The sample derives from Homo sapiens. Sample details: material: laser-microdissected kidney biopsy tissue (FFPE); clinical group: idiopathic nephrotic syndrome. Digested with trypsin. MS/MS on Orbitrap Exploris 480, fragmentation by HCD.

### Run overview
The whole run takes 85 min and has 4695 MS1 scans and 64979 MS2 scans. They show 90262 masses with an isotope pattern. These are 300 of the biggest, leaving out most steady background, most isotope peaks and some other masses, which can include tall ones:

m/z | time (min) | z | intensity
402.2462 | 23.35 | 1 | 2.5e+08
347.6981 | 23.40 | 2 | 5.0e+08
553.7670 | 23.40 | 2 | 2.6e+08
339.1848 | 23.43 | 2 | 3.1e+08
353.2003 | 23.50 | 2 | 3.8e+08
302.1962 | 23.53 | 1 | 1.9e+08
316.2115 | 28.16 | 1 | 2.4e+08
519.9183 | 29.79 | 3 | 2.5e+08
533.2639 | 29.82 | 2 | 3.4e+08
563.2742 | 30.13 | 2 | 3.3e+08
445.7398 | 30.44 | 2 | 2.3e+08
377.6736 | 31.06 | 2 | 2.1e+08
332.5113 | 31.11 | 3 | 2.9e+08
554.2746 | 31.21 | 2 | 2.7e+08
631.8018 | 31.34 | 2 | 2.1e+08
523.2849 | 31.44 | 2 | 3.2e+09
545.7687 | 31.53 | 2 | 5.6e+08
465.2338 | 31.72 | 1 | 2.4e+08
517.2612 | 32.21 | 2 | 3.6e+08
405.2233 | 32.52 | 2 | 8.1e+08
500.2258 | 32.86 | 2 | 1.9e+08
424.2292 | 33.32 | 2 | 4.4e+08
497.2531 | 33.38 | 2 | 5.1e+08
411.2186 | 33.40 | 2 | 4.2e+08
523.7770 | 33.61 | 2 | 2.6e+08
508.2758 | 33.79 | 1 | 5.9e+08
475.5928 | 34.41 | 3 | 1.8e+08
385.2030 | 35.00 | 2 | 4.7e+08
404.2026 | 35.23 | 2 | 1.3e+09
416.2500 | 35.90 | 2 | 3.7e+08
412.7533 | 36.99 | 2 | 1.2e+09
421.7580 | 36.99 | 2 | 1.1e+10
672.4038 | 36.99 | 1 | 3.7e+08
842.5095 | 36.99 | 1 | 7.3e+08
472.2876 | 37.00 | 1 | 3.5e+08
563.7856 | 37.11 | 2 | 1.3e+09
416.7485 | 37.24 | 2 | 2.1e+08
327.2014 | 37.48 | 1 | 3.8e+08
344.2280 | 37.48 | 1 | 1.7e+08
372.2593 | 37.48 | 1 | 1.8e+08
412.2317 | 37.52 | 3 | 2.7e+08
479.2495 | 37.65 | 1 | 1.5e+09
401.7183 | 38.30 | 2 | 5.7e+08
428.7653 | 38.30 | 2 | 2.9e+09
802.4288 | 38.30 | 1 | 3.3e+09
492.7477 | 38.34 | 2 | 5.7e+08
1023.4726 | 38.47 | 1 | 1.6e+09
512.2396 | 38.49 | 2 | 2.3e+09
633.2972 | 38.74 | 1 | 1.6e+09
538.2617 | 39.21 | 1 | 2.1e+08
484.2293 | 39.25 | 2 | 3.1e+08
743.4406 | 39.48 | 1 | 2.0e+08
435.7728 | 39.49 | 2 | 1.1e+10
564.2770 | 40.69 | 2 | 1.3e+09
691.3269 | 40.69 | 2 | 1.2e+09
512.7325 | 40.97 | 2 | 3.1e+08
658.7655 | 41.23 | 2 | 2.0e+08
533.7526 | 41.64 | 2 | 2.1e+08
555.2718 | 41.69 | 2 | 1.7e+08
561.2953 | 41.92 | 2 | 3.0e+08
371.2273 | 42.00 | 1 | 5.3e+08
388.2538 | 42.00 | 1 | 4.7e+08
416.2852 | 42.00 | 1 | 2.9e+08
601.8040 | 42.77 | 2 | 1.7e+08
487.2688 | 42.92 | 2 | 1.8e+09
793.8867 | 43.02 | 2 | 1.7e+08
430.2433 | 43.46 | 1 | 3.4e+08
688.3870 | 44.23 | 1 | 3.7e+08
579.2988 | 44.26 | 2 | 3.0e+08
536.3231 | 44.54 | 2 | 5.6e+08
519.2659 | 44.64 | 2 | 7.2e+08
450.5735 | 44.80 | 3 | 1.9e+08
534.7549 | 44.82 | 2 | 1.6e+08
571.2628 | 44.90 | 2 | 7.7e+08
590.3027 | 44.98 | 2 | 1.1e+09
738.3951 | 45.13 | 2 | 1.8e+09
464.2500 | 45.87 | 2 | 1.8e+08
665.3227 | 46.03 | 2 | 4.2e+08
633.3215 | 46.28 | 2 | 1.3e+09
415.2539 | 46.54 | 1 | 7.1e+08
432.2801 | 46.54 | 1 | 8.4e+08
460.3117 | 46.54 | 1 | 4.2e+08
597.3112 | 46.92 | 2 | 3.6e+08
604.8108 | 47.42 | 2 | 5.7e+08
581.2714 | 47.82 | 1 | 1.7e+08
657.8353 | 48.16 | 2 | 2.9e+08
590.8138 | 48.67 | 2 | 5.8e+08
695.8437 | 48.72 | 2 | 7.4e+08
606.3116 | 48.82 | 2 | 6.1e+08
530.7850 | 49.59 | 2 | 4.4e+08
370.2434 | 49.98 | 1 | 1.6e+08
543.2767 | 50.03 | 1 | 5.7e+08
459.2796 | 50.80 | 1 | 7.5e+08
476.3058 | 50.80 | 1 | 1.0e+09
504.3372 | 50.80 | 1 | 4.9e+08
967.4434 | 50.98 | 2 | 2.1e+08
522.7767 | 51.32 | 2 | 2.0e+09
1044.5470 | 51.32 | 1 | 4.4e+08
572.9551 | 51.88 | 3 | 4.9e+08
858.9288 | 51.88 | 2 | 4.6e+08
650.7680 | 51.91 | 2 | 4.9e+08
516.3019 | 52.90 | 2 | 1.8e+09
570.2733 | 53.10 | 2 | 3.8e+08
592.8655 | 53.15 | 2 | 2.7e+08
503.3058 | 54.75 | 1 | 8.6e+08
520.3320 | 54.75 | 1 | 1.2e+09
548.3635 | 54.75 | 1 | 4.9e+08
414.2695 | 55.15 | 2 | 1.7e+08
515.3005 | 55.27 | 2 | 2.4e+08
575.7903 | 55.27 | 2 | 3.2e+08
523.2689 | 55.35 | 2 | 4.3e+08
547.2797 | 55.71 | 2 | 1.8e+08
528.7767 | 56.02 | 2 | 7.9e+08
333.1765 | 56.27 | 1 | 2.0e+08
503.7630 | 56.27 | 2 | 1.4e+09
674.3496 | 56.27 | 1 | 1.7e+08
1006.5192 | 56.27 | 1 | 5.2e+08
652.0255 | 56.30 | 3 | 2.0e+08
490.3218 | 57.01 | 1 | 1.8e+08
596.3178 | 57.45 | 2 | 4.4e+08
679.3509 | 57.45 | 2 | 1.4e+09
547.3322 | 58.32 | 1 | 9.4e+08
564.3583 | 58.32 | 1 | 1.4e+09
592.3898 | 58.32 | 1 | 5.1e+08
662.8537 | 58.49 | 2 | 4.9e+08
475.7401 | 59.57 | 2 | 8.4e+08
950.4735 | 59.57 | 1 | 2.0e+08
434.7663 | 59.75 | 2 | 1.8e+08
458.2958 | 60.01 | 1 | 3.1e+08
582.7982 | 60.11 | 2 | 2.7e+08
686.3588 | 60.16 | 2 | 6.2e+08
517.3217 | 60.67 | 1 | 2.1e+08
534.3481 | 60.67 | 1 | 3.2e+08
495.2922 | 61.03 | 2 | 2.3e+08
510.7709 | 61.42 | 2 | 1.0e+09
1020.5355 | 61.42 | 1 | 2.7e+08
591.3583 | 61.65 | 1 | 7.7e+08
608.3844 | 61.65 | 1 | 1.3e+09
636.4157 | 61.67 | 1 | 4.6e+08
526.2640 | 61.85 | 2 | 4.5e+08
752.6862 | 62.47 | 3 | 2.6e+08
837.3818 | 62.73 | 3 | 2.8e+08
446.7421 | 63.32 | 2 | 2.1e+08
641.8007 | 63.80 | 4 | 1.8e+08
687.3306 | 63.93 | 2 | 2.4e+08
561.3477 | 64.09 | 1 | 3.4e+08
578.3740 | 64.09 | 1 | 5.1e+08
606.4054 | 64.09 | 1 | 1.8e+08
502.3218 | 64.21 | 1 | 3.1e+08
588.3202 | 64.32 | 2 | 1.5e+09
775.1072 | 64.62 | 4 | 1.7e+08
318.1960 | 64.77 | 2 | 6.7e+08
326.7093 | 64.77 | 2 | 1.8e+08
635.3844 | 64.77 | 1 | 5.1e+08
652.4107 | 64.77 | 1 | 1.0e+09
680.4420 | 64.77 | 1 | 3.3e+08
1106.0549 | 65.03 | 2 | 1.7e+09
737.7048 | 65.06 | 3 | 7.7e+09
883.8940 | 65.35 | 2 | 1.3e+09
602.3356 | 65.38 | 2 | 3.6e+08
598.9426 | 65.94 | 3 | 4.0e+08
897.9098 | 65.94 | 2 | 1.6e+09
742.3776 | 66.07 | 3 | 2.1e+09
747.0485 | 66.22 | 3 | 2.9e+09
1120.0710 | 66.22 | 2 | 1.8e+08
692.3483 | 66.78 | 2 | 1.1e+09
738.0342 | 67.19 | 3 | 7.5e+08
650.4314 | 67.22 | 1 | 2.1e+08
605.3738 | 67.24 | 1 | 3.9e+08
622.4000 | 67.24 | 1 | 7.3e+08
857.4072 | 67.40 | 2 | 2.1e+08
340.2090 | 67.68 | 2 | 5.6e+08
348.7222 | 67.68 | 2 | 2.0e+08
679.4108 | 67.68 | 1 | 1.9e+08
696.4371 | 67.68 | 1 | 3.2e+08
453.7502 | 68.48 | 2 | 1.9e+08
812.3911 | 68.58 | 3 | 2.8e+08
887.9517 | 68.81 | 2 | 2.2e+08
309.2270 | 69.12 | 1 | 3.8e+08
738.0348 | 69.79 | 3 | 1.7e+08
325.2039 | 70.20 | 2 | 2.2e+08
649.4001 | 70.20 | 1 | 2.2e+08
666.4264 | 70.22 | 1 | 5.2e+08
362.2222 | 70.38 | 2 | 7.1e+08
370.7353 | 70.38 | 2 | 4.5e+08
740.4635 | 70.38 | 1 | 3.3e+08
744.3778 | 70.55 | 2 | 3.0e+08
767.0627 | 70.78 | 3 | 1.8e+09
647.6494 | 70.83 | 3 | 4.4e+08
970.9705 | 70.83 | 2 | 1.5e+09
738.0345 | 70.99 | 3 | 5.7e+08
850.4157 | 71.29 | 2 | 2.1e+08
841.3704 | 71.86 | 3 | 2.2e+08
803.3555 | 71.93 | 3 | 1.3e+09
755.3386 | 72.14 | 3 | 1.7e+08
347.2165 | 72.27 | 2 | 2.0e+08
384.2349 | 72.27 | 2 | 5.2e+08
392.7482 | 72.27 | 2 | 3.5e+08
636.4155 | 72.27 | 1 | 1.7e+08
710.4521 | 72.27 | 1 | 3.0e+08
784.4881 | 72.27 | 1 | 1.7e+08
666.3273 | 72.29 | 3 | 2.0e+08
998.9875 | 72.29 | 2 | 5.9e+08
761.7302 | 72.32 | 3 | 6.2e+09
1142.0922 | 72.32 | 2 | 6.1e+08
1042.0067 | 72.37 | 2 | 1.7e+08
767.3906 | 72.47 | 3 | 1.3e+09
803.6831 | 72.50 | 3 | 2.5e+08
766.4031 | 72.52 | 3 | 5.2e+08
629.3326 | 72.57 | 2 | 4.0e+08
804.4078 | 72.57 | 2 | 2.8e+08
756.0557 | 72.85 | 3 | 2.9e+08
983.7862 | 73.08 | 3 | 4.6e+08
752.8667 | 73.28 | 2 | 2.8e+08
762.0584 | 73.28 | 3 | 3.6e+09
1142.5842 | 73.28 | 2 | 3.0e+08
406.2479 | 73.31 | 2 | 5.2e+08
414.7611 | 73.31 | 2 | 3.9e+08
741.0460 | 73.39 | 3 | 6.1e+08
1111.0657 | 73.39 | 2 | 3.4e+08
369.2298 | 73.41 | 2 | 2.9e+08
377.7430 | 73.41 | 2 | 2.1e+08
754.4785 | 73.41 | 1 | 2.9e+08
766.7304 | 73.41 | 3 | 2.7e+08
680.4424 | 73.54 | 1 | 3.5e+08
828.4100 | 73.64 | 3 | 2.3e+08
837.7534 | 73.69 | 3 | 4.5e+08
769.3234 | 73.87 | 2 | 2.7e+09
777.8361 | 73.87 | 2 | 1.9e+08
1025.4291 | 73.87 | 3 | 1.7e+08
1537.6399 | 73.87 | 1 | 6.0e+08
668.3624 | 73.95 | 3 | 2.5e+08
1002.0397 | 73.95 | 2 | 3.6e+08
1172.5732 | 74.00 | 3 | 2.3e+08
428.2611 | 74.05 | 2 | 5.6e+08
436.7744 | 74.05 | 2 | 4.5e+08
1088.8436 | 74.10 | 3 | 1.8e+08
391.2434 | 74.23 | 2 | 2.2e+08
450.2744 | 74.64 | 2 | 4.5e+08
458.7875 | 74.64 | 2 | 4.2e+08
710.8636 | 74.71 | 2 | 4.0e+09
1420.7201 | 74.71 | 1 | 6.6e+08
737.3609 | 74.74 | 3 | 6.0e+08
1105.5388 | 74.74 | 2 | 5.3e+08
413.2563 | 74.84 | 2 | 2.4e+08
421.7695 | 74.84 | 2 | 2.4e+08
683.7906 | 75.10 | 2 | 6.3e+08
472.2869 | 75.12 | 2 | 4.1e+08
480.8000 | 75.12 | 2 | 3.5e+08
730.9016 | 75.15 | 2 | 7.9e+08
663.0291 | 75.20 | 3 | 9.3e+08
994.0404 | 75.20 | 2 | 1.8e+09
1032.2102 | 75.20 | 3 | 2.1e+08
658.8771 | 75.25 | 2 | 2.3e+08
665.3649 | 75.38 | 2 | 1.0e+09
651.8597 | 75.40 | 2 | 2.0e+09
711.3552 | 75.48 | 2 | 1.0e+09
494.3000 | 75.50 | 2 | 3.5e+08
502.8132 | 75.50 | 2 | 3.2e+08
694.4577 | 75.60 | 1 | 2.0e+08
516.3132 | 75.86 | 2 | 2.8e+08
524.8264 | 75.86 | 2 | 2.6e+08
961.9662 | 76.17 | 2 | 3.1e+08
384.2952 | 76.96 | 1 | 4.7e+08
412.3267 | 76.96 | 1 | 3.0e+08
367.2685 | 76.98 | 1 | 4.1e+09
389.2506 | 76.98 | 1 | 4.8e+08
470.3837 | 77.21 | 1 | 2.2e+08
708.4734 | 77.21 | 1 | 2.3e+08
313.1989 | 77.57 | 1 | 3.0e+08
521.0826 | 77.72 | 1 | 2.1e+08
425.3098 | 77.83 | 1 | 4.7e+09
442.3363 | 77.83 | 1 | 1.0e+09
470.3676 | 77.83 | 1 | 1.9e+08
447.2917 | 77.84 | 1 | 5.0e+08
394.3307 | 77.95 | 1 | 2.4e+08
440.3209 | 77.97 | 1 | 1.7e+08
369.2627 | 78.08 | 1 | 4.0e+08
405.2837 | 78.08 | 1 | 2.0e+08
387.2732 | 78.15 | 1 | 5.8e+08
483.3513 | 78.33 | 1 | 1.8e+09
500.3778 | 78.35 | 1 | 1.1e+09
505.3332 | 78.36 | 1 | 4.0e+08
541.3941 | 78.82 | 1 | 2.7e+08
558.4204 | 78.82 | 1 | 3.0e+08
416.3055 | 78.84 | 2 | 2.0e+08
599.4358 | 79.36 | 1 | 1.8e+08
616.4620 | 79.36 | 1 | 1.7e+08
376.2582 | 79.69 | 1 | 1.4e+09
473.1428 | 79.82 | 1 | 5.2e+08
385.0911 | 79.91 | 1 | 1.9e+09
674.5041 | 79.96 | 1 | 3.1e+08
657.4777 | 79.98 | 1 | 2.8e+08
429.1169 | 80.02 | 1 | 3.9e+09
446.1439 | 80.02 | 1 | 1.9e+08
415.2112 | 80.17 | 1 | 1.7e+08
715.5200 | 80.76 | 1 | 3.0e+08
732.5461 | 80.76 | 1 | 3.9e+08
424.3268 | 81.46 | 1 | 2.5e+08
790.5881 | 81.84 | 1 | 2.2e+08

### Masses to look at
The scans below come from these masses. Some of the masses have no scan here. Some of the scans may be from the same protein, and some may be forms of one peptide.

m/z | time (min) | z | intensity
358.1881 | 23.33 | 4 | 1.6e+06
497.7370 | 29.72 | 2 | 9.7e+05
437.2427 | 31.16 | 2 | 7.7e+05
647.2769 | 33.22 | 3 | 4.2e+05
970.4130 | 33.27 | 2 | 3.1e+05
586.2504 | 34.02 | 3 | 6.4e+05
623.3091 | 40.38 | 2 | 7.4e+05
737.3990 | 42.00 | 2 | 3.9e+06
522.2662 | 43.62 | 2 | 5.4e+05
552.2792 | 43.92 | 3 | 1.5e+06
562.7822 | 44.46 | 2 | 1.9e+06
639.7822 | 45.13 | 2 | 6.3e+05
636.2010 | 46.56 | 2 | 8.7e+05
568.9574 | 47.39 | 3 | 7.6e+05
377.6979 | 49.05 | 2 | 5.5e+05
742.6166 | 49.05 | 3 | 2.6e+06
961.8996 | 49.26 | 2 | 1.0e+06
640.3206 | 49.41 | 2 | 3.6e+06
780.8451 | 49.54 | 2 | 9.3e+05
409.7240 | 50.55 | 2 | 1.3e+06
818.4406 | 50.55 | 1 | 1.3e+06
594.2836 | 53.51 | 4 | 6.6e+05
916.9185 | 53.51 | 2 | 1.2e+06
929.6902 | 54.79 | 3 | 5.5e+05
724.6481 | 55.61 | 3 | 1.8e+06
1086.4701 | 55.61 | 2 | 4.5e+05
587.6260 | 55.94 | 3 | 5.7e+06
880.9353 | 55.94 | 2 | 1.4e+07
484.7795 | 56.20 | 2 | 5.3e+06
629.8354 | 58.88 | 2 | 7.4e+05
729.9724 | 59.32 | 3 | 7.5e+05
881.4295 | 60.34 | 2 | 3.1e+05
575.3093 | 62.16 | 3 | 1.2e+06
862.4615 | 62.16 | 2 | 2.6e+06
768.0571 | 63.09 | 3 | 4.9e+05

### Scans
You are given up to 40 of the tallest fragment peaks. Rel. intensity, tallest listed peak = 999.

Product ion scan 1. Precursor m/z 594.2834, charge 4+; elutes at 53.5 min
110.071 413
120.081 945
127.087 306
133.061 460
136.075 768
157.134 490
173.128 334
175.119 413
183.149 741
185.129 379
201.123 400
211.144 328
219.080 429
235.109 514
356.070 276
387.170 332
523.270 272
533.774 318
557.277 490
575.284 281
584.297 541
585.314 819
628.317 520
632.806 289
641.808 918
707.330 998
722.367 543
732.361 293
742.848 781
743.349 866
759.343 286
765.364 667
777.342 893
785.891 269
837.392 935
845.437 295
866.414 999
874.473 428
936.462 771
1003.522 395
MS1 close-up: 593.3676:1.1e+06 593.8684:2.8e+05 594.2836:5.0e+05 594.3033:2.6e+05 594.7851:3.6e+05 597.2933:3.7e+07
Candidate sequences:
* M(ox)ASVGLSDIAMDTTVTHATSHGR | 99%
Annotated peaks: immonium H 110.071, int(IA-CO) 157.134, int(LS-CO) 173.128, y1+ 175.119, int(IA) 185.129, int(LS) 201.123, b2+ 219.080, b4-H2O+ 387.170, y10++ 533.774, y5+ 557.277, b6+ 575.284, y11++ 584.297, y6+ 628.317, y12-H2O++ 632.806, y12++ 641.808, y13++ 707.330, y14++ 742.848, y14++ isotope 743.349, b8-H2O+ 759.343, y7+ 765.364, b8+ 777.342, y8+ 866.414

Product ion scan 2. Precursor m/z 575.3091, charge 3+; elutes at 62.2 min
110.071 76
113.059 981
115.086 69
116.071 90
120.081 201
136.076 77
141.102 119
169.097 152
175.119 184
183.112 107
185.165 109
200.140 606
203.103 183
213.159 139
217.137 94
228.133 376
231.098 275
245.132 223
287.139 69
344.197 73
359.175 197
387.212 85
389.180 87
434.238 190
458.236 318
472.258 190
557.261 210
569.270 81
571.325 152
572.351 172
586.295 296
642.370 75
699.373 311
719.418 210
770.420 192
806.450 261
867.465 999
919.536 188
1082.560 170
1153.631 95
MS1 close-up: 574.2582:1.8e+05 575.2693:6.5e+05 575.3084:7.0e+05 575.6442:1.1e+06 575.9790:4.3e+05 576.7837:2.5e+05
Candidate sequences:
* NIMLVASQPALQGPER | 99%
Annotated peaks: int(PA-CO) 141.102, int(PA) 169.097, y1+ 175.119, int(LV-CO) 185.165, a2+ 200.140, int(LV) 213.159, int(IM-CO) 217.137, b2+ 228.133, int(IM) 245.132, y2-NH3+ 287.139, b3+ 359.175, y8++ 434.238, y4+ 458.236, b4+ 472.258, y5-NH3+ 569.270, b5+ 571.325, y5+ 586.295, b6+ 642.370, y6+ 699.373, y7+ 770.420, y8+ 867.465, y10+ 1082.560

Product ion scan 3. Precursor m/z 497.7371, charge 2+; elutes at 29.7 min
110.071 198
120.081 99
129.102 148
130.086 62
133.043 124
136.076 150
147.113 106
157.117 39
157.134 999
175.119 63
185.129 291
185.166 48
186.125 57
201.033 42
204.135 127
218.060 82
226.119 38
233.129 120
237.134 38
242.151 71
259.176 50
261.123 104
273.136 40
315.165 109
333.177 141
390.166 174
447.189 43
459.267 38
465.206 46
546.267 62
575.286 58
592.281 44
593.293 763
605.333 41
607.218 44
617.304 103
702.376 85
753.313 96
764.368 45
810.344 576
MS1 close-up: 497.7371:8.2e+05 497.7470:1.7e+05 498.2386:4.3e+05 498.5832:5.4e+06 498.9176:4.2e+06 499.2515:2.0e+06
Candidate sequences:
* ALGC(cam)PYEGK | 99%
Annotated peaks: y1-H2O+ 129.102, y1-NH3+ 130.086, immonium C(cam) 133.043, immonium Y 136.076, y1+ 147.113, a2+ 157.134, b2+ 185.129, y2-H2O+ 186.125, y2+ 204.135, int(GC(cam)) 218.060, int(PY-CO) 233.129, b3+ 242.151, int(PY) 261.123, y3-H2O+ 315.165, y3+ 333.177, int(PYE) 390.166, int(PYEG) 447.189, y5-H2O+ 575.286, y5+ 593.293, y7+ 810.344

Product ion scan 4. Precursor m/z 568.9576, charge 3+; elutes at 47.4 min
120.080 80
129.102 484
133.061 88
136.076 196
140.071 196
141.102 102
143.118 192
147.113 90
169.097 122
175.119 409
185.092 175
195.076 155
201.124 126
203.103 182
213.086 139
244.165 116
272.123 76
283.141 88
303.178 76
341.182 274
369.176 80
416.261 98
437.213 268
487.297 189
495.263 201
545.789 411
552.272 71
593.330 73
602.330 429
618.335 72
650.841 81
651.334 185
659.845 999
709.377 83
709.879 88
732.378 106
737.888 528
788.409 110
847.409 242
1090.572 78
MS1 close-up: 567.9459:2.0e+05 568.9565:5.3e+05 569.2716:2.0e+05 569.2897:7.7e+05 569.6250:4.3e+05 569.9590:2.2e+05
Candidate sequences:
* ETGVDLTK(me)DNMALQR | 90%
Annotated peaks: y1+ 175.119, a2+ 203.103, b2-H2O+ 213.086, int(TK(me)) 244.165, int(GVD) 272.123, y2+ 303.178, b4-H2O+ 369.176, y3+ 416.261, y4+ 487.297, y8++ 495.263, y9++ 545.789, y10-H2O++ 593.330, y10++ 602.330, y5+ 618.335, y11-H2O++ 650.841, y11-NH3++ 651.334, y11++ 659.845, y12++ 709.377, y12++ isotope 709.879, y6+ 732.378, y13++ 737.888, y14++ 788.409, y7+ 847.409, y9+ 1090.572

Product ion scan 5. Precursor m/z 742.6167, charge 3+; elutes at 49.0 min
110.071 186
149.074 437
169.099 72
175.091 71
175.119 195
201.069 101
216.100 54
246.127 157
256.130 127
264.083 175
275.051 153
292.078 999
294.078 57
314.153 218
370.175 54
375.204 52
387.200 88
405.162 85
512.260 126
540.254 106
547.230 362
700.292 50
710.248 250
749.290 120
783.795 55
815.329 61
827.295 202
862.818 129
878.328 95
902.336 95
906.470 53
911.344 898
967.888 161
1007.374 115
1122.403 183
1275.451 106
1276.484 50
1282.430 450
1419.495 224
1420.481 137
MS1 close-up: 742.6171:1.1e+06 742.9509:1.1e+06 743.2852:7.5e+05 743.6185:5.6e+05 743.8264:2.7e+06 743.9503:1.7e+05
Candidate sequences:
* MC(cam)IPASFHC(cam)DEESDC(cam)PDR | 99%
Annotated peaks: immonium H 110.071, int(PA) 169.099, y1+ 175.119, int(PAS) 256.130, a2+ 264.083, b2+ 292.078, y3-NH3+ 370.175, y3+ 387.200, b3+ 405.162, int(PASFH) 540.254, y4+ 547.230, int(PASFHC(cam)) 700.292, y11++ 710.248, y6+ 749.290, y13++ 827.295, y14++ 862.818, y7+ 878.328, y15-H2O++ 902.336, y15++ 911.344, y16++ 967.888, y8+ 1007.374, y9+ 1122.403, y10+ 1282.430, y11+ 1419.495

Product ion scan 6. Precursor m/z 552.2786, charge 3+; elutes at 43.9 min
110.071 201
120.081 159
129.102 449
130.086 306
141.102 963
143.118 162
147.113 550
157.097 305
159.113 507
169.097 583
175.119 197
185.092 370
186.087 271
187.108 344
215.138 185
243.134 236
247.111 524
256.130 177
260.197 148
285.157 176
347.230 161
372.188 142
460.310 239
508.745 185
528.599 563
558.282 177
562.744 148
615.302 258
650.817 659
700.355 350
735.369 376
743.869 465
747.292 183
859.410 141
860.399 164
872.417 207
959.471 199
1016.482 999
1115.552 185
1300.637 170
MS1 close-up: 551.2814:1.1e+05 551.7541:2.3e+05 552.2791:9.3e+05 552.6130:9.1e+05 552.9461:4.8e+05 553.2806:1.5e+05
Candidate sequences:
* APSVANVGSHC(cam)DLSLK | 99%
Annotated peaks: immonium H 110.071, y1-H2O+ 129.102, y1-NH3+ 130.086, a2+ 141.102, y1+ 147.113, int(VG) 157.097, int(SV-CO) 159.113, b2+ 169.097, int(PS) 185.092, int(AN) 186.087, int(SV) 187.108, b3+ 256.130, y2+ 260.197, int(VAN) 285.157, y3+ 347.230, int(SVAN) 372.188, y4+ 460.310, y9++ 508.745, y15+++ 528.599, y10++ 558.282, y11++ 615.302, y12++ 650.817, y13++ 700.355, y6+ 735.369, y14++ 743.869, y8+ 959.471, y9+ 1016.482, y10+ 1115.552, y12+ 1300.637

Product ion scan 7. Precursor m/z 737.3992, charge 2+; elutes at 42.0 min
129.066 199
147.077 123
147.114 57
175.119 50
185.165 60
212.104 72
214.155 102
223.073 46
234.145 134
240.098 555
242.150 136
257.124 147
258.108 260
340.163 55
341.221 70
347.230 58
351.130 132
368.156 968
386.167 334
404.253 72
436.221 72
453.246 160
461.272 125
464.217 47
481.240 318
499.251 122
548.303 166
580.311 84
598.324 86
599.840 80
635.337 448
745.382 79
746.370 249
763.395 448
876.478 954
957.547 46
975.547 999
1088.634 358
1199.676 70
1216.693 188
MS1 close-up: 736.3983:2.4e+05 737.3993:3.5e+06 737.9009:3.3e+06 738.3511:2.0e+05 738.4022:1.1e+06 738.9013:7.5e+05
Candidate sequences:
* EQQIVIQSSGGLSK | 99%
Annotated peaks: y1+ 147.114, int(QI-CO) 214.155, y2+ 234.145, b2-H2O+ 240.098, int(QI) 242.150, int(QQ) 257.124, b2+ 258.108, int(QIV) 341.221, y3+ 347.230, b3-H2O+ 368.156, b3+ 386.167, y4+ 404.253, y5+ 461.272, b4-H2O+ 481.240, b4+ 499.251, y6+ 548.303, b5-H2O+ 580.311, b5+ 598.324, y12-H2O++ 599.840, y7+ 635.337, y8-H2O+ 745.382, y8-NH3+ 746.370, y8+ 763.395, y9+ 876.478, y10+ 975.547, y11+ 1088.634, y12+ 1216.693

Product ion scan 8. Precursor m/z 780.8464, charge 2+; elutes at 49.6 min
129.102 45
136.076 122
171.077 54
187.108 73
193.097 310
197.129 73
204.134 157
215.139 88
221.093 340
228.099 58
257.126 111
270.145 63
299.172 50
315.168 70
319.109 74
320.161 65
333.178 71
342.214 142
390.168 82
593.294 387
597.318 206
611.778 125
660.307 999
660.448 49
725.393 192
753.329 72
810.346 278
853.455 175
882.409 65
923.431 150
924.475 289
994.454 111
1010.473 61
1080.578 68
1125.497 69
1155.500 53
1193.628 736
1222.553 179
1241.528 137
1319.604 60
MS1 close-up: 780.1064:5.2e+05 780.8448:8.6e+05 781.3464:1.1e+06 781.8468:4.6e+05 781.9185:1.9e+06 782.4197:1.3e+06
Against scan 3, this peptide measures about 566.22 Da heavier. Recurring here: that scan's y2+, y3+, y5+ and y7+.
Candidate sequences:
* GYVSC(cam)ALGC(cam)PYEGK | 99%
Annotated peaks: y1-H2O+ 129.102, immonium Y 136.076, y2-NH3+ 187.108, a2+ 193.097, y2+ 204.134, b2+ 221.093, y3-H2O+ 315.168, int(SC(cam)A) 319.109, b3+ 320.161, y3+ 333.178, int(PYE) 390.168, y5+ 593.294, y6+ 753.329, y7+ 810.346, y8+ 923.431, y11+ 1241.528
Likely also present: ELPPDQAEYC(cam)IAR/2 at m/z 781.37, with y7+ 882.409, y8+ 1010.473, y9+ 1125.497, y10+ 1222.553, y11+ 1319.604

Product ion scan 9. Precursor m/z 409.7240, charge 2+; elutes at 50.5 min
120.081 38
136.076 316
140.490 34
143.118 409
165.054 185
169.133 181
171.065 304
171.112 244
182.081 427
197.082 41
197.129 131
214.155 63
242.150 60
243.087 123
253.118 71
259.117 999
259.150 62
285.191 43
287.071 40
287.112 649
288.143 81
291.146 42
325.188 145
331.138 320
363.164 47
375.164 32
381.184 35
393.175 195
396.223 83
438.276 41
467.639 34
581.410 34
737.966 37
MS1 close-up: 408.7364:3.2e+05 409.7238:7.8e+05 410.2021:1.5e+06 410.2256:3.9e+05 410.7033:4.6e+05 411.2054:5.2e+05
Candidate sequences:
* GLAPVQAY | 98%
Annotated peaks: immonium Y 136.076, a2+ 143.118, b2+ 171.112, y1+ 182.081, a3+ 214.155, b3+ 242.150, y2+ 253.118, int(PVQ) 325.188, y3-H2O+ 363.164, int(APVQ) 396.223, b5+ 438.276

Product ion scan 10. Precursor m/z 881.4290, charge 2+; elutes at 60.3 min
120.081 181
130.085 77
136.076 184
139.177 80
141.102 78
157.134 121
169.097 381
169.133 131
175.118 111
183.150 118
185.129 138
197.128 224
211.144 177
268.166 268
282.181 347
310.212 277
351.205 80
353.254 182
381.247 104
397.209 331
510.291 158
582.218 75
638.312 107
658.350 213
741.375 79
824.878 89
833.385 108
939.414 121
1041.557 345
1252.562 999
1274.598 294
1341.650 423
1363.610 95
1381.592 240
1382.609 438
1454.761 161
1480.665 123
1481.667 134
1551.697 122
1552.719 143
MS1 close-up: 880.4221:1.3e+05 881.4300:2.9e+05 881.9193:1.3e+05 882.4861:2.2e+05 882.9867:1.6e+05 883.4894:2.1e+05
Candidate sequences:
* LPAVEPTDQ(deam)AQYLC(cam)R | 45%
* LPAVEPTDQAQ(deam)YLC(cam)R | 40%
* other | 15%
These differ only in where the modification sits.
Annotated peaks for the leading candidate: immonium Y 136.076, y1+ 175.118, a2+ 183.150, b2+ 211.144, int(PAV) 268.166, b3+ 282.181, a4+ 353.254, b4+ 381.247, int(PAVE) 397.209, b5+ 510.291, y14++ 824.878, y7+ 939.414, y10+ 1252.562, y11-H2O+ 1363.610, y11+ 1381.592, y12+ 1480.665, y12+ isotope 1481.667, y13+ 1551.697

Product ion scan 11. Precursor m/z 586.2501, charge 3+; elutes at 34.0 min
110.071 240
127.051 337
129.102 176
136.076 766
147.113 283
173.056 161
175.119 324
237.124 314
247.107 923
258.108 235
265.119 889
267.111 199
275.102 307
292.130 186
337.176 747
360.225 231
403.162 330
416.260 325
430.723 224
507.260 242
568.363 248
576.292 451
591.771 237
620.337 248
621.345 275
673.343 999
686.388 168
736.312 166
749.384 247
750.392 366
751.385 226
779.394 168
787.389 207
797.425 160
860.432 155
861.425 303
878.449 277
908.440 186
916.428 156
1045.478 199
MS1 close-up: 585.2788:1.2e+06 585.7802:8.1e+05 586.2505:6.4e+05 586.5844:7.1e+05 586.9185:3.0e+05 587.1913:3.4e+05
Candidate sequences:
* GDLC(cam)EHEENPC(cam)QLR | 99%
Annotated peaks: immonium H 110.071, b2+ 173.056, y1+ 175.119, y5++ 337.176, int(LC(cam)E) 403.162, y3+ 416.260, y4+ 576.292, y9++ 591.771, y5+ 673.343, y11++ 736.312, y6+ 787.389, y7+ 916.428, y8+ 1045.478

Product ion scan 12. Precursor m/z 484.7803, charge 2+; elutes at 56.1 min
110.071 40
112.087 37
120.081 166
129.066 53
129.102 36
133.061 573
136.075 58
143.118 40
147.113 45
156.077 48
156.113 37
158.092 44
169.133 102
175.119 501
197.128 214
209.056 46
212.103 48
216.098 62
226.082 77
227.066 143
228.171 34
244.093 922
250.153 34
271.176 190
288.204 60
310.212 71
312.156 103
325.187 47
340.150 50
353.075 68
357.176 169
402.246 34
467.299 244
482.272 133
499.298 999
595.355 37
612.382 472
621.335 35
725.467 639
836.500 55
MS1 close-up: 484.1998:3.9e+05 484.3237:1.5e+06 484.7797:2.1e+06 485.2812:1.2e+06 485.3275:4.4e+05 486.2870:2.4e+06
Candidate sequences:
* DQLLPNLR | 99%
Annotated peaks: immonium R-NH3 112.087, y1-NH3+ 158.092, y1+ 175.119, int(PN) 212.103, a2+ 216.098, b2-H2O+ 226.082, b2-NH3+ 227.066, b2+ 244.093, y4++ 250.153, y2-NH3+ 271.176, y2+ 288.204, int(LPN) 325.187, b3-NH3+ 340.150, b3+ 357.176, y3+ 402.246, y4-NH3+ 482.272, y4+ 499.298, y5-NH3+ 595.355, y5+ 612.382, y6+ 725.467, y7-NH3+ 836.500

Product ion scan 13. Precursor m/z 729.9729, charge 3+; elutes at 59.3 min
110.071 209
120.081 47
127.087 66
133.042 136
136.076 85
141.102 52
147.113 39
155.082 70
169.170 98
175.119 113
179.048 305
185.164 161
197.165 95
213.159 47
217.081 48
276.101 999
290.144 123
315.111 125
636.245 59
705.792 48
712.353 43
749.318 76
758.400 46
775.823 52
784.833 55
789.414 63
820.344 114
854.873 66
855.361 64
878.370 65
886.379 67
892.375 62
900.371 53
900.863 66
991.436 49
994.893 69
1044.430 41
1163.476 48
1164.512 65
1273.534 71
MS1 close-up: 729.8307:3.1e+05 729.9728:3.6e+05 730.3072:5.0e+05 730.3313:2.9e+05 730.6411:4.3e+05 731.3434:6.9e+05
Candidate sequences:
* GPC(cam)PDGHFYLEHSAAC(cam)LPC(cam) | 99%
Annotated peaks: immonium H 110.071, immonium F 120.081, a2+ 127.087, immonium C(cam) 133.042, immonium Y 136.076, b2+ 155.082, y1+ 179.048, y2+ 276.101, b3+ 315.111, b12++ 705.792, b13++ 749.318, b14-H2O++ 775.823, b14++ 784.833, b15++ 820.344, b16++ 900.371, y9+ 1044.430, b11+ 1273.534

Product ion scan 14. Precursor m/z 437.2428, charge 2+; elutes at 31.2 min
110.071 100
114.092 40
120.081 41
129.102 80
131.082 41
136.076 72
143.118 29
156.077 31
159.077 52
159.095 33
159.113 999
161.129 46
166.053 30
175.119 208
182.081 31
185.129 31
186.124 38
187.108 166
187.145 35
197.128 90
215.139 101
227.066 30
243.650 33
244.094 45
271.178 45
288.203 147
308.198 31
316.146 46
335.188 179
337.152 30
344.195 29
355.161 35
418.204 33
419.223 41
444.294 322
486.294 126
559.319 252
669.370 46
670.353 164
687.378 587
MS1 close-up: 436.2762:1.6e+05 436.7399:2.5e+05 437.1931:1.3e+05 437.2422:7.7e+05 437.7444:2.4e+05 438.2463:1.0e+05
Candidate sequences:
* SVQDGVLR | 99%
Annotated peaks: a2+ 159.113, y1+ 175.119, b2+ 187.108, int(QD) 244.094, y2-NH3+ 271.178, y2+ 288.203, y6-H2O++ 335.188, y6++ 344.195, y4+ 444.294, y5+ 559.319, y6-H2O+ 669.370, y6-NH3+ 670.353, y6+ 687.378

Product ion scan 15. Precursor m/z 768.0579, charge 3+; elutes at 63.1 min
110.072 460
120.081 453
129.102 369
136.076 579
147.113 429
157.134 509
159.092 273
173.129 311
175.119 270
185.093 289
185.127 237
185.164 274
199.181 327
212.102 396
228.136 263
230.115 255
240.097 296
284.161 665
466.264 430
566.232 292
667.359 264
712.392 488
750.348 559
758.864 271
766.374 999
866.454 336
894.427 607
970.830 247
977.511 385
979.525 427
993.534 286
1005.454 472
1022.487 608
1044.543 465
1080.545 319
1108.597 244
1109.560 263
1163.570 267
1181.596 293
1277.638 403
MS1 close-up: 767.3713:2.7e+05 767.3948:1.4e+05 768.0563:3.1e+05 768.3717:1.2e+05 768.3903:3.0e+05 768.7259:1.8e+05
Candidate sequences: unidentified

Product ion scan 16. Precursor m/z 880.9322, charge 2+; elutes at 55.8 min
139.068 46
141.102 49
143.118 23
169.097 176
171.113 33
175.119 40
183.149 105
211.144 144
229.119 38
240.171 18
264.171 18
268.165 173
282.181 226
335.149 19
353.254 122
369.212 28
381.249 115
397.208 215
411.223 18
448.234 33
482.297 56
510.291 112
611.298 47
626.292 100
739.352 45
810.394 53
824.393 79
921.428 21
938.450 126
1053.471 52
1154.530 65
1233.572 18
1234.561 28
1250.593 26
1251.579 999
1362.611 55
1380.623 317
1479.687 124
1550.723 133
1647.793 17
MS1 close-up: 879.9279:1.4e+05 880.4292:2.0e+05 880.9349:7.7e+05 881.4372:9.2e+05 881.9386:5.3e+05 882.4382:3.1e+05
Candidate sequences:
* LPAVEPTDQAQYLC(cam)R | 99%
Annotated peaks: int(PA-CO) 141.102, int(AV-CO) 143.118, int(PA) 169.097, int(AV) 171.113, y1+ 175.119, a2+ 183.149, b2+ 211.144, int(VE) 229.119, b3-H2O+ 264.171, int(PAV) 268.165, b3+ 282.181, y2+ 335.149, a4+ 353.254, b4+ 381.249, int(PAVE) 397.208, y3+ 448.234, a5+ 482.297, b5+ 510.291, y4+ 611.298, y10++ 626.292, y5+ 739.352, y6+ 810.394, y14++ 824.393, y7-NH3+ 921.428, y7+ 938.450, y8+ 1053.471, y9+ 1154.530, y10-H2O+ 1233.572, y10-NH3+ 1234.561, y10+ 1251.579, y11-H2O+ 1362.611, y11+ 1380.623, y12+ 1479.687, y13+ 1550.723, y14+ 1647.793

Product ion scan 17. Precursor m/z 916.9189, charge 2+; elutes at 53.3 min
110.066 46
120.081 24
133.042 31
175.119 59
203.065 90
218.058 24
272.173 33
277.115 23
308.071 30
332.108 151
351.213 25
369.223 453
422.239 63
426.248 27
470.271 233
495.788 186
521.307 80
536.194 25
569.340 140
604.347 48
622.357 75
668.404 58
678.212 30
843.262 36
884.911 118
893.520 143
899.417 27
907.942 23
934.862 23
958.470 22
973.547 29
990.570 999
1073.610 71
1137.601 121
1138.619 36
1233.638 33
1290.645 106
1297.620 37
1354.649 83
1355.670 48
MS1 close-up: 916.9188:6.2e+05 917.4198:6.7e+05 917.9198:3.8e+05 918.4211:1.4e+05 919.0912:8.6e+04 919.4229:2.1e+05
Candidate sequences:
* SDEFGC(cam)M(ox)PPQVVTPPR | 99%
Annotated peaks: immonium F 120.081, immonium C(cam) 133.042, y1+ 175.119, b2+ 203.065, int(GC(cam)) 218.058, y2+ 272.173, int(EF) 277.115, int(C(cam)M(ox)) 308.071, b3+ 332.108, y3-H2O+ 351.213, y3+ 369.223, int(PPQV) 422.239, y4+ 470.271, y9++ 495.788, int(PPQVV) 521.307, b5+ 536.194, y5+ 569.340, int(PPQVVT) 622.357, y6+ 668.404, b6-H2O+ 678.212, b7+ 843.262, parent-CH4SO++ 884.911, y8+ 893.520, y9-NH3+ 973.547, y9+ 990.570, y10-CH4SO+ 1073.610, y10+ 1137.601, y11-CH4SO+ 1233.638, y11+ 1297.620, y12+ 1354.649

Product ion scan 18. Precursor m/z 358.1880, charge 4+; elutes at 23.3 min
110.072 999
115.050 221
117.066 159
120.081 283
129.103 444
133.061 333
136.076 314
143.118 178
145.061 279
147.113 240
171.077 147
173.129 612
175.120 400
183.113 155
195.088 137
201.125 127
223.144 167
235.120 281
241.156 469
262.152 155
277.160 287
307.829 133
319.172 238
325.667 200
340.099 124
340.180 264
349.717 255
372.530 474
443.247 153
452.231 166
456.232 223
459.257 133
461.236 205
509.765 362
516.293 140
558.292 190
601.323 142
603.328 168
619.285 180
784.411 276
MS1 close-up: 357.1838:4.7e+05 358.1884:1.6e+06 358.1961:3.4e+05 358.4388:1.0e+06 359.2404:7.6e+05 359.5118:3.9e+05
Candidate sequences:
* GGSLPPHTQVHGSR | 99%
Annotated peaks: immonium H 110.072, b2+ 115.050, int(GS-CO) 117.066, int(GS) 145.061, int(SL-CO) 173.129, y1+ 175.120, int(SL-H2O) 183.113, int(HG) 195.088, int(SL) 201.125, int(PH) 235.120, y2+ 262.152, y8+++ 307.829, y3+ 319.172, y9+++ 340.180, y10+++ 372.530, y8-H2O++ 452.231, y4+ 456.232, y8++ 461.236, y9++ 509.765, y10++ 558.292, y7+ 784.411

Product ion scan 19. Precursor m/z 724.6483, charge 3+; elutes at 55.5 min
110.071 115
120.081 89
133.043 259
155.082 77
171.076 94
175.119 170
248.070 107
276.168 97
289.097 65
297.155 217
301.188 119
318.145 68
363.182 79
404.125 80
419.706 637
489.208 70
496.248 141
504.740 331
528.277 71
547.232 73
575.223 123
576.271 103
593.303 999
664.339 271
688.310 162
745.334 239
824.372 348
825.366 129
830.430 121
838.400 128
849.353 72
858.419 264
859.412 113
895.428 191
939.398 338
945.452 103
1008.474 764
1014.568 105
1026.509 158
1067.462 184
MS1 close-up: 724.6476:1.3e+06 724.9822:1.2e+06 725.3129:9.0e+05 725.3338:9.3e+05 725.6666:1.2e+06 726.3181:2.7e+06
Candidate sequences:
* C(cam)PPGYIGLSC(cam)QDC(cam)APGYTR | 99%
Annotated peaks: a1+ 133.043, int(PG) 155.082, y1+ 175.119, int(SC(cam)) 248.070, y2+ 276.168, int(C(cam)Q) 289.097, y5++ 297.155, int(PGY) 318.145, int(C(cam)QD) 404.125, y4+ 496.248, int(PPGYI) 528.277, a5+ 547.232, b5+ 575.223, y5-NH3+ 576.271, y5+ 593.303, y6+ 664.339, b6+ 688.310, b7+ 745.334, y7+ 824.372, b8+ 858.419, y8+ 939.398, b9+ 945.452, y9+ 1067.462

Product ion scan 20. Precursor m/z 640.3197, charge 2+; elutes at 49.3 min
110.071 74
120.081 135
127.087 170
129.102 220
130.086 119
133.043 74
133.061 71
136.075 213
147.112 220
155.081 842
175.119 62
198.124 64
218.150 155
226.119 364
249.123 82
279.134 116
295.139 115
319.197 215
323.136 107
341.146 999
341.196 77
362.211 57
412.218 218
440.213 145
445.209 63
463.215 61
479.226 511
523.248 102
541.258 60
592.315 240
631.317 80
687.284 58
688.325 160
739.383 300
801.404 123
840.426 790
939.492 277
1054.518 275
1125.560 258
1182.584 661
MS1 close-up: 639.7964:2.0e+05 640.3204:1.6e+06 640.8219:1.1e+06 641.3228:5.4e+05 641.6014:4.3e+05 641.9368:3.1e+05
Candidate sequences:
* PGADVTFIC(cam)TAK | 99%
Annotated peaks: immonium F 120.081, a2+ 127.087, y1-H2O+ 129.102, y1-NH3+ 130.086, immonium C(cam) 133.043, y1+ 147.112, b2+ 155.081, a3+ 198.124, y2+ 218.150, b3+ 226.119, int(TF) 249.123, y3+ 319.197, b4-H2O+ 323.136, b4+ 341.146, a5+ 412.218, b5+ 440.213, int(DVTF) 463.215, y4+ 479.226, b6-H2O+ 523.248, b6+ 541.258, y5+ 592.315, parent-H2O++ 631.317, b7+ 688.325, y6+ 739.383, b8+ 801.404, y7+ 840.426, y8+ 939.492, y9+ 1054.518, y10+ 1125.560, y11+ 1182.584

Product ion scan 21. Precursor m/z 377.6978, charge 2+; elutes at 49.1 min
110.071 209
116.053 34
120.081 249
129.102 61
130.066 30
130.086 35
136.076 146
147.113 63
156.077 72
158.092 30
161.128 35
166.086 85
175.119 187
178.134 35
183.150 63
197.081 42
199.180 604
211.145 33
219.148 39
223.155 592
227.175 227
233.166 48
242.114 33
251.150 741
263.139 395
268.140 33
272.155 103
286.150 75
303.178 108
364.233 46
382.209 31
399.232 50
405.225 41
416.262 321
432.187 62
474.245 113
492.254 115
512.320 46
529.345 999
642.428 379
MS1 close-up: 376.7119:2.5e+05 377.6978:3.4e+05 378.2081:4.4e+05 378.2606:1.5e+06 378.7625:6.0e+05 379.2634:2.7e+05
Candidate sequences:
* HIPGSPF | 90%
Annotated peaks: immonium H 110.071, immonium F 120.081, y1+ 166.086, a2+ 223.155, int(PGS) 242.114, b2+ 251.150, y2+ 263.139, b6-H2O++ 286.150, b4+ 405.225, b5-H2O+ 474.245, b5+ 492.254

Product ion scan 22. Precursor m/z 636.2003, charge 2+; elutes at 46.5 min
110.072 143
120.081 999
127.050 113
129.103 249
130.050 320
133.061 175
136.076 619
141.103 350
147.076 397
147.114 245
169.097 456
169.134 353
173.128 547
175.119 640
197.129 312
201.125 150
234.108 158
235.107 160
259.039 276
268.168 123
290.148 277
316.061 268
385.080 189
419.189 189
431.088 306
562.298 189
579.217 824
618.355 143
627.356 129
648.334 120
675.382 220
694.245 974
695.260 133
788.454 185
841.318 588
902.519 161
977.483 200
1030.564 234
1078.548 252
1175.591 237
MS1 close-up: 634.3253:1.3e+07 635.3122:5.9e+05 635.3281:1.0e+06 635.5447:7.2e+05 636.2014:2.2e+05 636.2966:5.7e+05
Candidate sequences:
* C(pyrocam)DGDFDC(cam)EDR | 75%
* other | 25%
Annotated peaks: immonium F 120.081, y1+ 175.119, b2+ 259.039, y2+ 290.148, b3+ 316.061, y3+ 419.189, b4+ 431.088, y4+ 579.217, y5+ 694.245, y6+ 841.318

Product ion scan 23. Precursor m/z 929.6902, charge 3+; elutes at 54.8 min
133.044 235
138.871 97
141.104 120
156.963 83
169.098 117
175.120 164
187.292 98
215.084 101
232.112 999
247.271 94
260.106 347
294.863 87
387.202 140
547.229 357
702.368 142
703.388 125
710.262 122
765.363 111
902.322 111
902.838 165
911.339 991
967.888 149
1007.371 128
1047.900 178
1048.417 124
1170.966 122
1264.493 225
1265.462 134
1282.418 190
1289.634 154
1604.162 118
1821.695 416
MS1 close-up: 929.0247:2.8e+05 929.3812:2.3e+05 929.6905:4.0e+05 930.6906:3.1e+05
Relative to scan 5, the neutral mass is about 561.22 Da heavier. Recurring here: that scan's y1+, y3+, y4+, y8+, y10+, y11++, y15++ and y16++.
Candidate sequences:
* C(cam)VSTNMC(cam)IPASFHC(cam)DEESDC(cam)PDR | 90%
Annotated peaks: a1+ 133.044, int(PA-CO) 141.104, int(PA) 169.098, y1+ 175.120, a2+ 232.112, b2+ 260.106, y3+ 387.202, y4+ 547.229, y11++ 710.262, y15-H2O++ 902.322, y15-NH3++ 902.838, y15++ 911.339, y16++ 967.888, y8+ 1007.371, y17++ 1047.900, y21++ 1264.493, y10+ 1282.418, y15+ 1821.695

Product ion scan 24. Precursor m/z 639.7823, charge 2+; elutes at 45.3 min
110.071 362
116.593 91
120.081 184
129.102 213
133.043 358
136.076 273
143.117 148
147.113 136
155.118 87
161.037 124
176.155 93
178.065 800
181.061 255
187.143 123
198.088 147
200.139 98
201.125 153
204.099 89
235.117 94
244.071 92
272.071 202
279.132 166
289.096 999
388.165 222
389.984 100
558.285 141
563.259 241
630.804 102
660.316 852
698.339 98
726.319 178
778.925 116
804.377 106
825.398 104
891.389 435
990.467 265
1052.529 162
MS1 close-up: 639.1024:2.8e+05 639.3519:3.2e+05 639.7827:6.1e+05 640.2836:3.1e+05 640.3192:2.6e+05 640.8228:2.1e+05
Candidate sequences:
* C(cam)QVSGSPPHYF | 99%
Annotated peaks: immonium H 110.071, immonium F 120.081, a1+ 133.043, immonium Y 136.076, int(PH) 235.117, b2-NH3+ 272.071, b2+ 289.096, b3+ 388.165, y4+ 563.259, y5+ 660.316, y7+ 804.377, y8+ 891.389, y9+ 990.467

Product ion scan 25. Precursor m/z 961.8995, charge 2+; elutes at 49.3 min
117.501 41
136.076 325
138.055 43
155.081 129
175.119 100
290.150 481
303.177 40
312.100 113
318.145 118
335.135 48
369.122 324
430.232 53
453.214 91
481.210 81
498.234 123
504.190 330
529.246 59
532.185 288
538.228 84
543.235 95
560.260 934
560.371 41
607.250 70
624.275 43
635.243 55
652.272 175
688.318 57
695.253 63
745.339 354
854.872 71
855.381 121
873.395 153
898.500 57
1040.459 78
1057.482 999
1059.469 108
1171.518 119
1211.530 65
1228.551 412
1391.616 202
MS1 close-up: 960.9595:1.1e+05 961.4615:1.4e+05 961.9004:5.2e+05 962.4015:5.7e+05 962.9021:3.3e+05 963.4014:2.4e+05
Candidate sequences:
* C(pyrocam)APGYYGNPSQGQPC(cam)QR | 75%
* other | 25%
Annotated peaks: immonium Y 136.076, int(PG) 155.081, y1+ 175.119, y2+ 303.177, b3+ 312.100, int(PGY) 318.145, int(YGN) 335.135, b4+ 369.122, int(PGYY) 481.210, int(PSQGQ) 498.234, a5+ 504.190, y9++ 529.246, b5+ 532.185, int(PGYYG) 538.228, y4-NH3+ 543.235, y4+ 560.260, int(PGYYGN) 652.272, y5+ 688.318, b6+ 695.253, y6+ 745.339, y15++ 854.872, y15++ isotope 855.381, y7+ 873.395, y9-NH3+ 1040.459, y9+ 1057.482, y10+ 1171.518, y11-NH3+ 1211.530, y11+ 1228.551, y12+ 1391.616

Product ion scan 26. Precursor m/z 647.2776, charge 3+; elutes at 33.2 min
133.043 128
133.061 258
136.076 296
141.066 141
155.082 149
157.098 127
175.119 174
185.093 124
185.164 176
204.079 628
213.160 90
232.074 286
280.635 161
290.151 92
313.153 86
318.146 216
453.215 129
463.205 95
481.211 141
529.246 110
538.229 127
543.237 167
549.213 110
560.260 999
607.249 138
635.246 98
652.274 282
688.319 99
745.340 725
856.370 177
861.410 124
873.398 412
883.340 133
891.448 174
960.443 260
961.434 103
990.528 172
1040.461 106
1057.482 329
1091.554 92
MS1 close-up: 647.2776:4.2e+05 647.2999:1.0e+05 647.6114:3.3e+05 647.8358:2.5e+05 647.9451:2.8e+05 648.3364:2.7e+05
Candidate sequences:
* C(cam)APGYYGNPSQGQPC(cam)QR | 99%
Annotated peaks: a1+ 133.043, immonium Y 136.076, int(PG) 155.082, int(PS-CO) 157.098, y1+ 175.119, int(PS) 185.093, a2+ 204.079, b2+ 232.074, y4++ 280.635, int(PSQ) 313.153, int(PGY) 318.146, y3+ 463.205, int(PGYY) 481.211, y9++ 529.246, int(PGYYG) 538.229, y4-NH3+ 543.237, b5+ 549.213, y4+ 560.260, int(PGYYGN) 652.274, y5+ 688.319, y6+ 745.340, y7-NH3+ 856.370, y7+ 873.398, b8+ 883.340, y9-NH3+ 1040.461, y9+ 1057.482

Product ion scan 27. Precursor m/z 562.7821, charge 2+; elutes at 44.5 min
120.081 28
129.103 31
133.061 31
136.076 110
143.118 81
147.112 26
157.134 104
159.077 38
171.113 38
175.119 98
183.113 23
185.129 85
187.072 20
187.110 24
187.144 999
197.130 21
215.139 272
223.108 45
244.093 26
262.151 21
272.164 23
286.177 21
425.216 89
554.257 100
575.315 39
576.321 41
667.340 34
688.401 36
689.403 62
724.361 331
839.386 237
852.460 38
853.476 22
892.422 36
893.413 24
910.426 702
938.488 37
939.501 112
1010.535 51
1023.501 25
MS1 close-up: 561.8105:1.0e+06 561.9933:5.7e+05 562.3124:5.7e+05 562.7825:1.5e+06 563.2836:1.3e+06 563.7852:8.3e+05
Candidate sequences:
* TLADGLEYSR | 99%
Annotated peaks: immonium Y 136.076, int(GL-CO) 143.118, int(LA-CO) 157.134, int(AD-CO) 159.077, int(GL) 171.113, y1+ 175.119, int(LA) 185.129, int(AD) 187.072, a2+ 187.144, b2-H2O+ 197.130, b2+ 215.139, int(ADG) 244.093, y2+ 262.151, b3+ 286.177, y3+ 425.216, y4+ 554.257, y5+ 667.340, y6+ 724.361, y7+ 839.386, y8-H2O+ 892.422, y8+ 910.426, y9+ 1023.501

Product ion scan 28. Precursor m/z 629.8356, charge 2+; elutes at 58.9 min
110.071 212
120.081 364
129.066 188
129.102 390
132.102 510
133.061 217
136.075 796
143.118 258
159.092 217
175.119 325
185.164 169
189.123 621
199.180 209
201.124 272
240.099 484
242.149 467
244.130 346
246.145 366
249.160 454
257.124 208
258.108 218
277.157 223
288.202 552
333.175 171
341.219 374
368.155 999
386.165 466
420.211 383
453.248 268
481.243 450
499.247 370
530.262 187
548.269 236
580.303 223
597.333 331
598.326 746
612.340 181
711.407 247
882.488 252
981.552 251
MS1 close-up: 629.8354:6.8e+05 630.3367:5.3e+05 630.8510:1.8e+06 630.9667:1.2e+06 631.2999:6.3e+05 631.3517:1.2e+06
Relative to scan 7, the neutral mass is about 215.13 Da lighter. The peaks in common include scan 7's b2+, b3+, b4+ and b5+. Shifted by that mass: scan 7's y3+ to 132.102 (y1+ here), y4+ to 189.123 (y2+ here), y5+ to 246.145 (y3+ here), y6+ to 333.175 (y4+ here), y7+ to 420.211 (y5+ here).
Candidate sequences:
* EQQIVIQSSGGL | 99%
Annotated peaks: y1+ 132.102, y2+ 189.123, b2-H2O+ 240.099, int(QI) 242.149, y3+ 246.145, int(QQ) 257.124, b2+ 258.108, y4+ 333.175, int(QIV) 341.219, b3-H2O+ 368.155, b3+ 386.165, y5+ 420.211, b4-H2O+ 481.243, b4+ 499.247, y6-H2O+ 530.262, y6+ 548.269, b5-H2O+ 580.303, b5+ 598.326, b6+ 711.407

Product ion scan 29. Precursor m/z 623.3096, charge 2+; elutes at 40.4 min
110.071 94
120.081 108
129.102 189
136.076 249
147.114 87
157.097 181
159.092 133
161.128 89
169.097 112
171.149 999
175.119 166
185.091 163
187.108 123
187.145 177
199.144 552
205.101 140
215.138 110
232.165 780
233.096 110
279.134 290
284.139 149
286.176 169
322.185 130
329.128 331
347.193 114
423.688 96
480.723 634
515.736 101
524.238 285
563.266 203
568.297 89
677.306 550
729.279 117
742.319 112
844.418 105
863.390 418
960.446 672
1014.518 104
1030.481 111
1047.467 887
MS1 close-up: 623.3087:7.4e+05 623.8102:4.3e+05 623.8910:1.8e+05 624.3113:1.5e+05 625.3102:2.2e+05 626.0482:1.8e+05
Candidate sequences: no reliable match

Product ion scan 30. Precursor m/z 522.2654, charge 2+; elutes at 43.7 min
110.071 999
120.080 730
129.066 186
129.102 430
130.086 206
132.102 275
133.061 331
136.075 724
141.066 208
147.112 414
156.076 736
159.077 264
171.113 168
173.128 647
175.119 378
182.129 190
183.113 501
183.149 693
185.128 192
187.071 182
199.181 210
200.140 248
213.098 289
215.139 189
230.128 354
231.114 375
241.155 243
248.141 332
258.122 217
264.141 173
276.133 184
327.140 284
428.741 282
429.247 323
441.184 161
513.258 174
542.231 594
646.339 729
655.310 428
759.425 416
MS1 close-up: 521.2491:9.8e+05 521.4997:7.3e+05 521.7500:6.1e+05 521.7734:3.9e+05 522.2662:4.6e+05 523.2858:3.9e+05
Candidate sequences:
* QFLLTNNGH | 99%
Annotated peaks: immonium H 110.071, immonium F 120.080, y1+ 156.076, y2+ 213.098, a2+ 248.141, b2-H2O+ 258.122, b2+ 276.133, y3+ 327.140, y4+ 441.184, parent-H2O++ 513.258, y5+ 542.231, y6+ 655.310

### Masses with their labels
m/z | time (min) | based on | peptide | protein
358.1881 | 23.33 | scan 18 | GGSLPPHTQVHGSR | HSPG2
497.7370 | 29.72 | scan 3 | ALGC(cam)PYEGK | HMGCL
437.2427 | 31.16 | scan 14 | SVQDGVLR | HSPG2
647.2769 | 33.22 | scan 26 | C(cam)APGYYGNPSQGQPC(cam)QR | HSPG2
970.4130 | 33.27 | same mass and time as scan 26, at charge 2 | C(cam)APGYYGNPSQGQPC(cam)QR | HSPG2
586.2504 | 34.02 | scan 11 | GDLC(cam)EHEENPC(cam)QLR | HSPG2
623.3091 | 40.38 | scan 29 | no label | -
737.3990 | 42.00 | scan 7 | EQQIVIQSSGGLSK | HSPA9
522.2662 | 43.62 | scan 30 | QFLLTNNGH | CA12
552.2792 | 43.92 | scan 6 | APSVANVGSHC(cam)DLSLK | FLNA
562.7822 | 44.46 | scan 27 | TLADGLEYSR | MMUT
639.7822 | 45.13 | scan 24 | C(cam)QVSGSPPHYF | HSPG2
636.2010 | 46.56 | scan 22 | C(pyrocam)DGDFDC(cam)EDR (uncertain) | HSPG2, if the peptide is right
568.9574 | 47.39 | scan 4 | ETGVDLTK(me)DNMALQR | HSPA9
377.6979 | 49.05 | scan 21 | HIPGSPF | FLNA (or a close relative)
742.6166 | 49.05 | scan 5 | MC(cam)IPASFHC(cam)DEESDC(cam)PDR | HSPG2
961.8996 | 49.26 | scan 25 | C(pyrocam)APGYYGNPSQGQPC(cam)QR (uncertain) | HSPG2, if the peptide is right
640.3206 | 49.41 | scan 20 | PGADVTFIC(cam)TAK | HSPG2
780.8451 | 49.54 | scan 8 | GYVSC(cam)ALGC(cam)PYEGK | HMGCL
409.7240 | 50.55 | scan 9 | GLAPVQAY | PC
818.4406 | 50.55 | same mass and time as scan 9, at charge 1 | GLAPVQAY | PC
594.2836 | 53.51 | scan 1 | M(ox)ASVGLSDIAMDTTVTHATSHGR | HSPG2
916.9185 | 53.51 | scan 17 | SDEFGC(cam)M(ox)PPQVVTPPR | HSPG2
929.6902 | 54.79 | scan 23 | C(cam)VSTNMC(cam)IPASFHC(cam)DEESDC(cam)PDR | HSPG2
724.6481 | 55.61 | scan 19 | C(cam)PPGYIGLSC(cam)QDC(cam)APGYTR | HSPG2
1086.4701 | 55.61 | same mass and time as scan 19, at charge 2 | C(cam)PPGYIGLSC(cam)QDC(cam)APGYTR | HSPG2
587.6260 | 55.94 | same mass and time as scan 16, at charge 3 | LPAVEPTDQAQYLC(cam)R | HSPG2
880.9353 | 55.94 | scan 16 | LPAVEPTDQAQYLC(cam)R | HSPG2
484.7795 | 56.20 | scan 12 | DQLLPNLR | PCBD1
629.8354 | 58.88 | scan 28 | EQQIVIQSSGGL | HSPA9
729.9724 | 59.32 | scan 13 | GPC(cam)PDGHFYLEHSAAC(cam)LPC(cam) | HSPG2
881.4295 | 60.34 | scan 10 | LPAVEPTDQ(deam)AQYLC(cam)R (site uncertain) | HSPG2
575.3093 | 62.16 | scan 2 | NIMLVASQPALQGPER | HSPG2
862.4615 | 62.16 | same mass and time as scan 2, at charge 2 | NIMLVASQPALQGPER | HSPG2
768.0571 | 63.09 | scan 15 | no label | -

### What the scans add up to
- Scans 1, 2, 5, 10, 11, 13, 14, 16, 17, 18, 19, 20, 23, 24 and 26: 14 peptides of Basement membrane-specific heparan sulfate proteoglycan core protein (HSPG2, P98160). These scans cover residues 375-413, 503-521, 702-724, 1249-1265, 1441-1456, 1532-1550, 1698-1708, 1785-1796, 1920-1934, 2088-2101, 3445-3452 and 4137-4150 of its 4391 residues. Scans 22 and 25 may belong here too.
- Scans 3 and 8: 2 peptides of Hydroxymethylglutaryl-CoA lyase, mitochondrial (HMGCL, P35914). These scans cover residues 166-179 of its 325 residues.
- Scans 4, 7 and 28: 3 peptides of Stress-70 protein, mitochondrial (HSPA9, P38646). These scans cover residues 293-307 and 542-555 of its 679 residues.
- Scans 6 and 21: 2 peptides of Filamin-A (FLNA, P21333). These scans cover residues 1144-1150 and 2150-2165 of its 2647 residues. 1 of the peptides could also come from a close relative.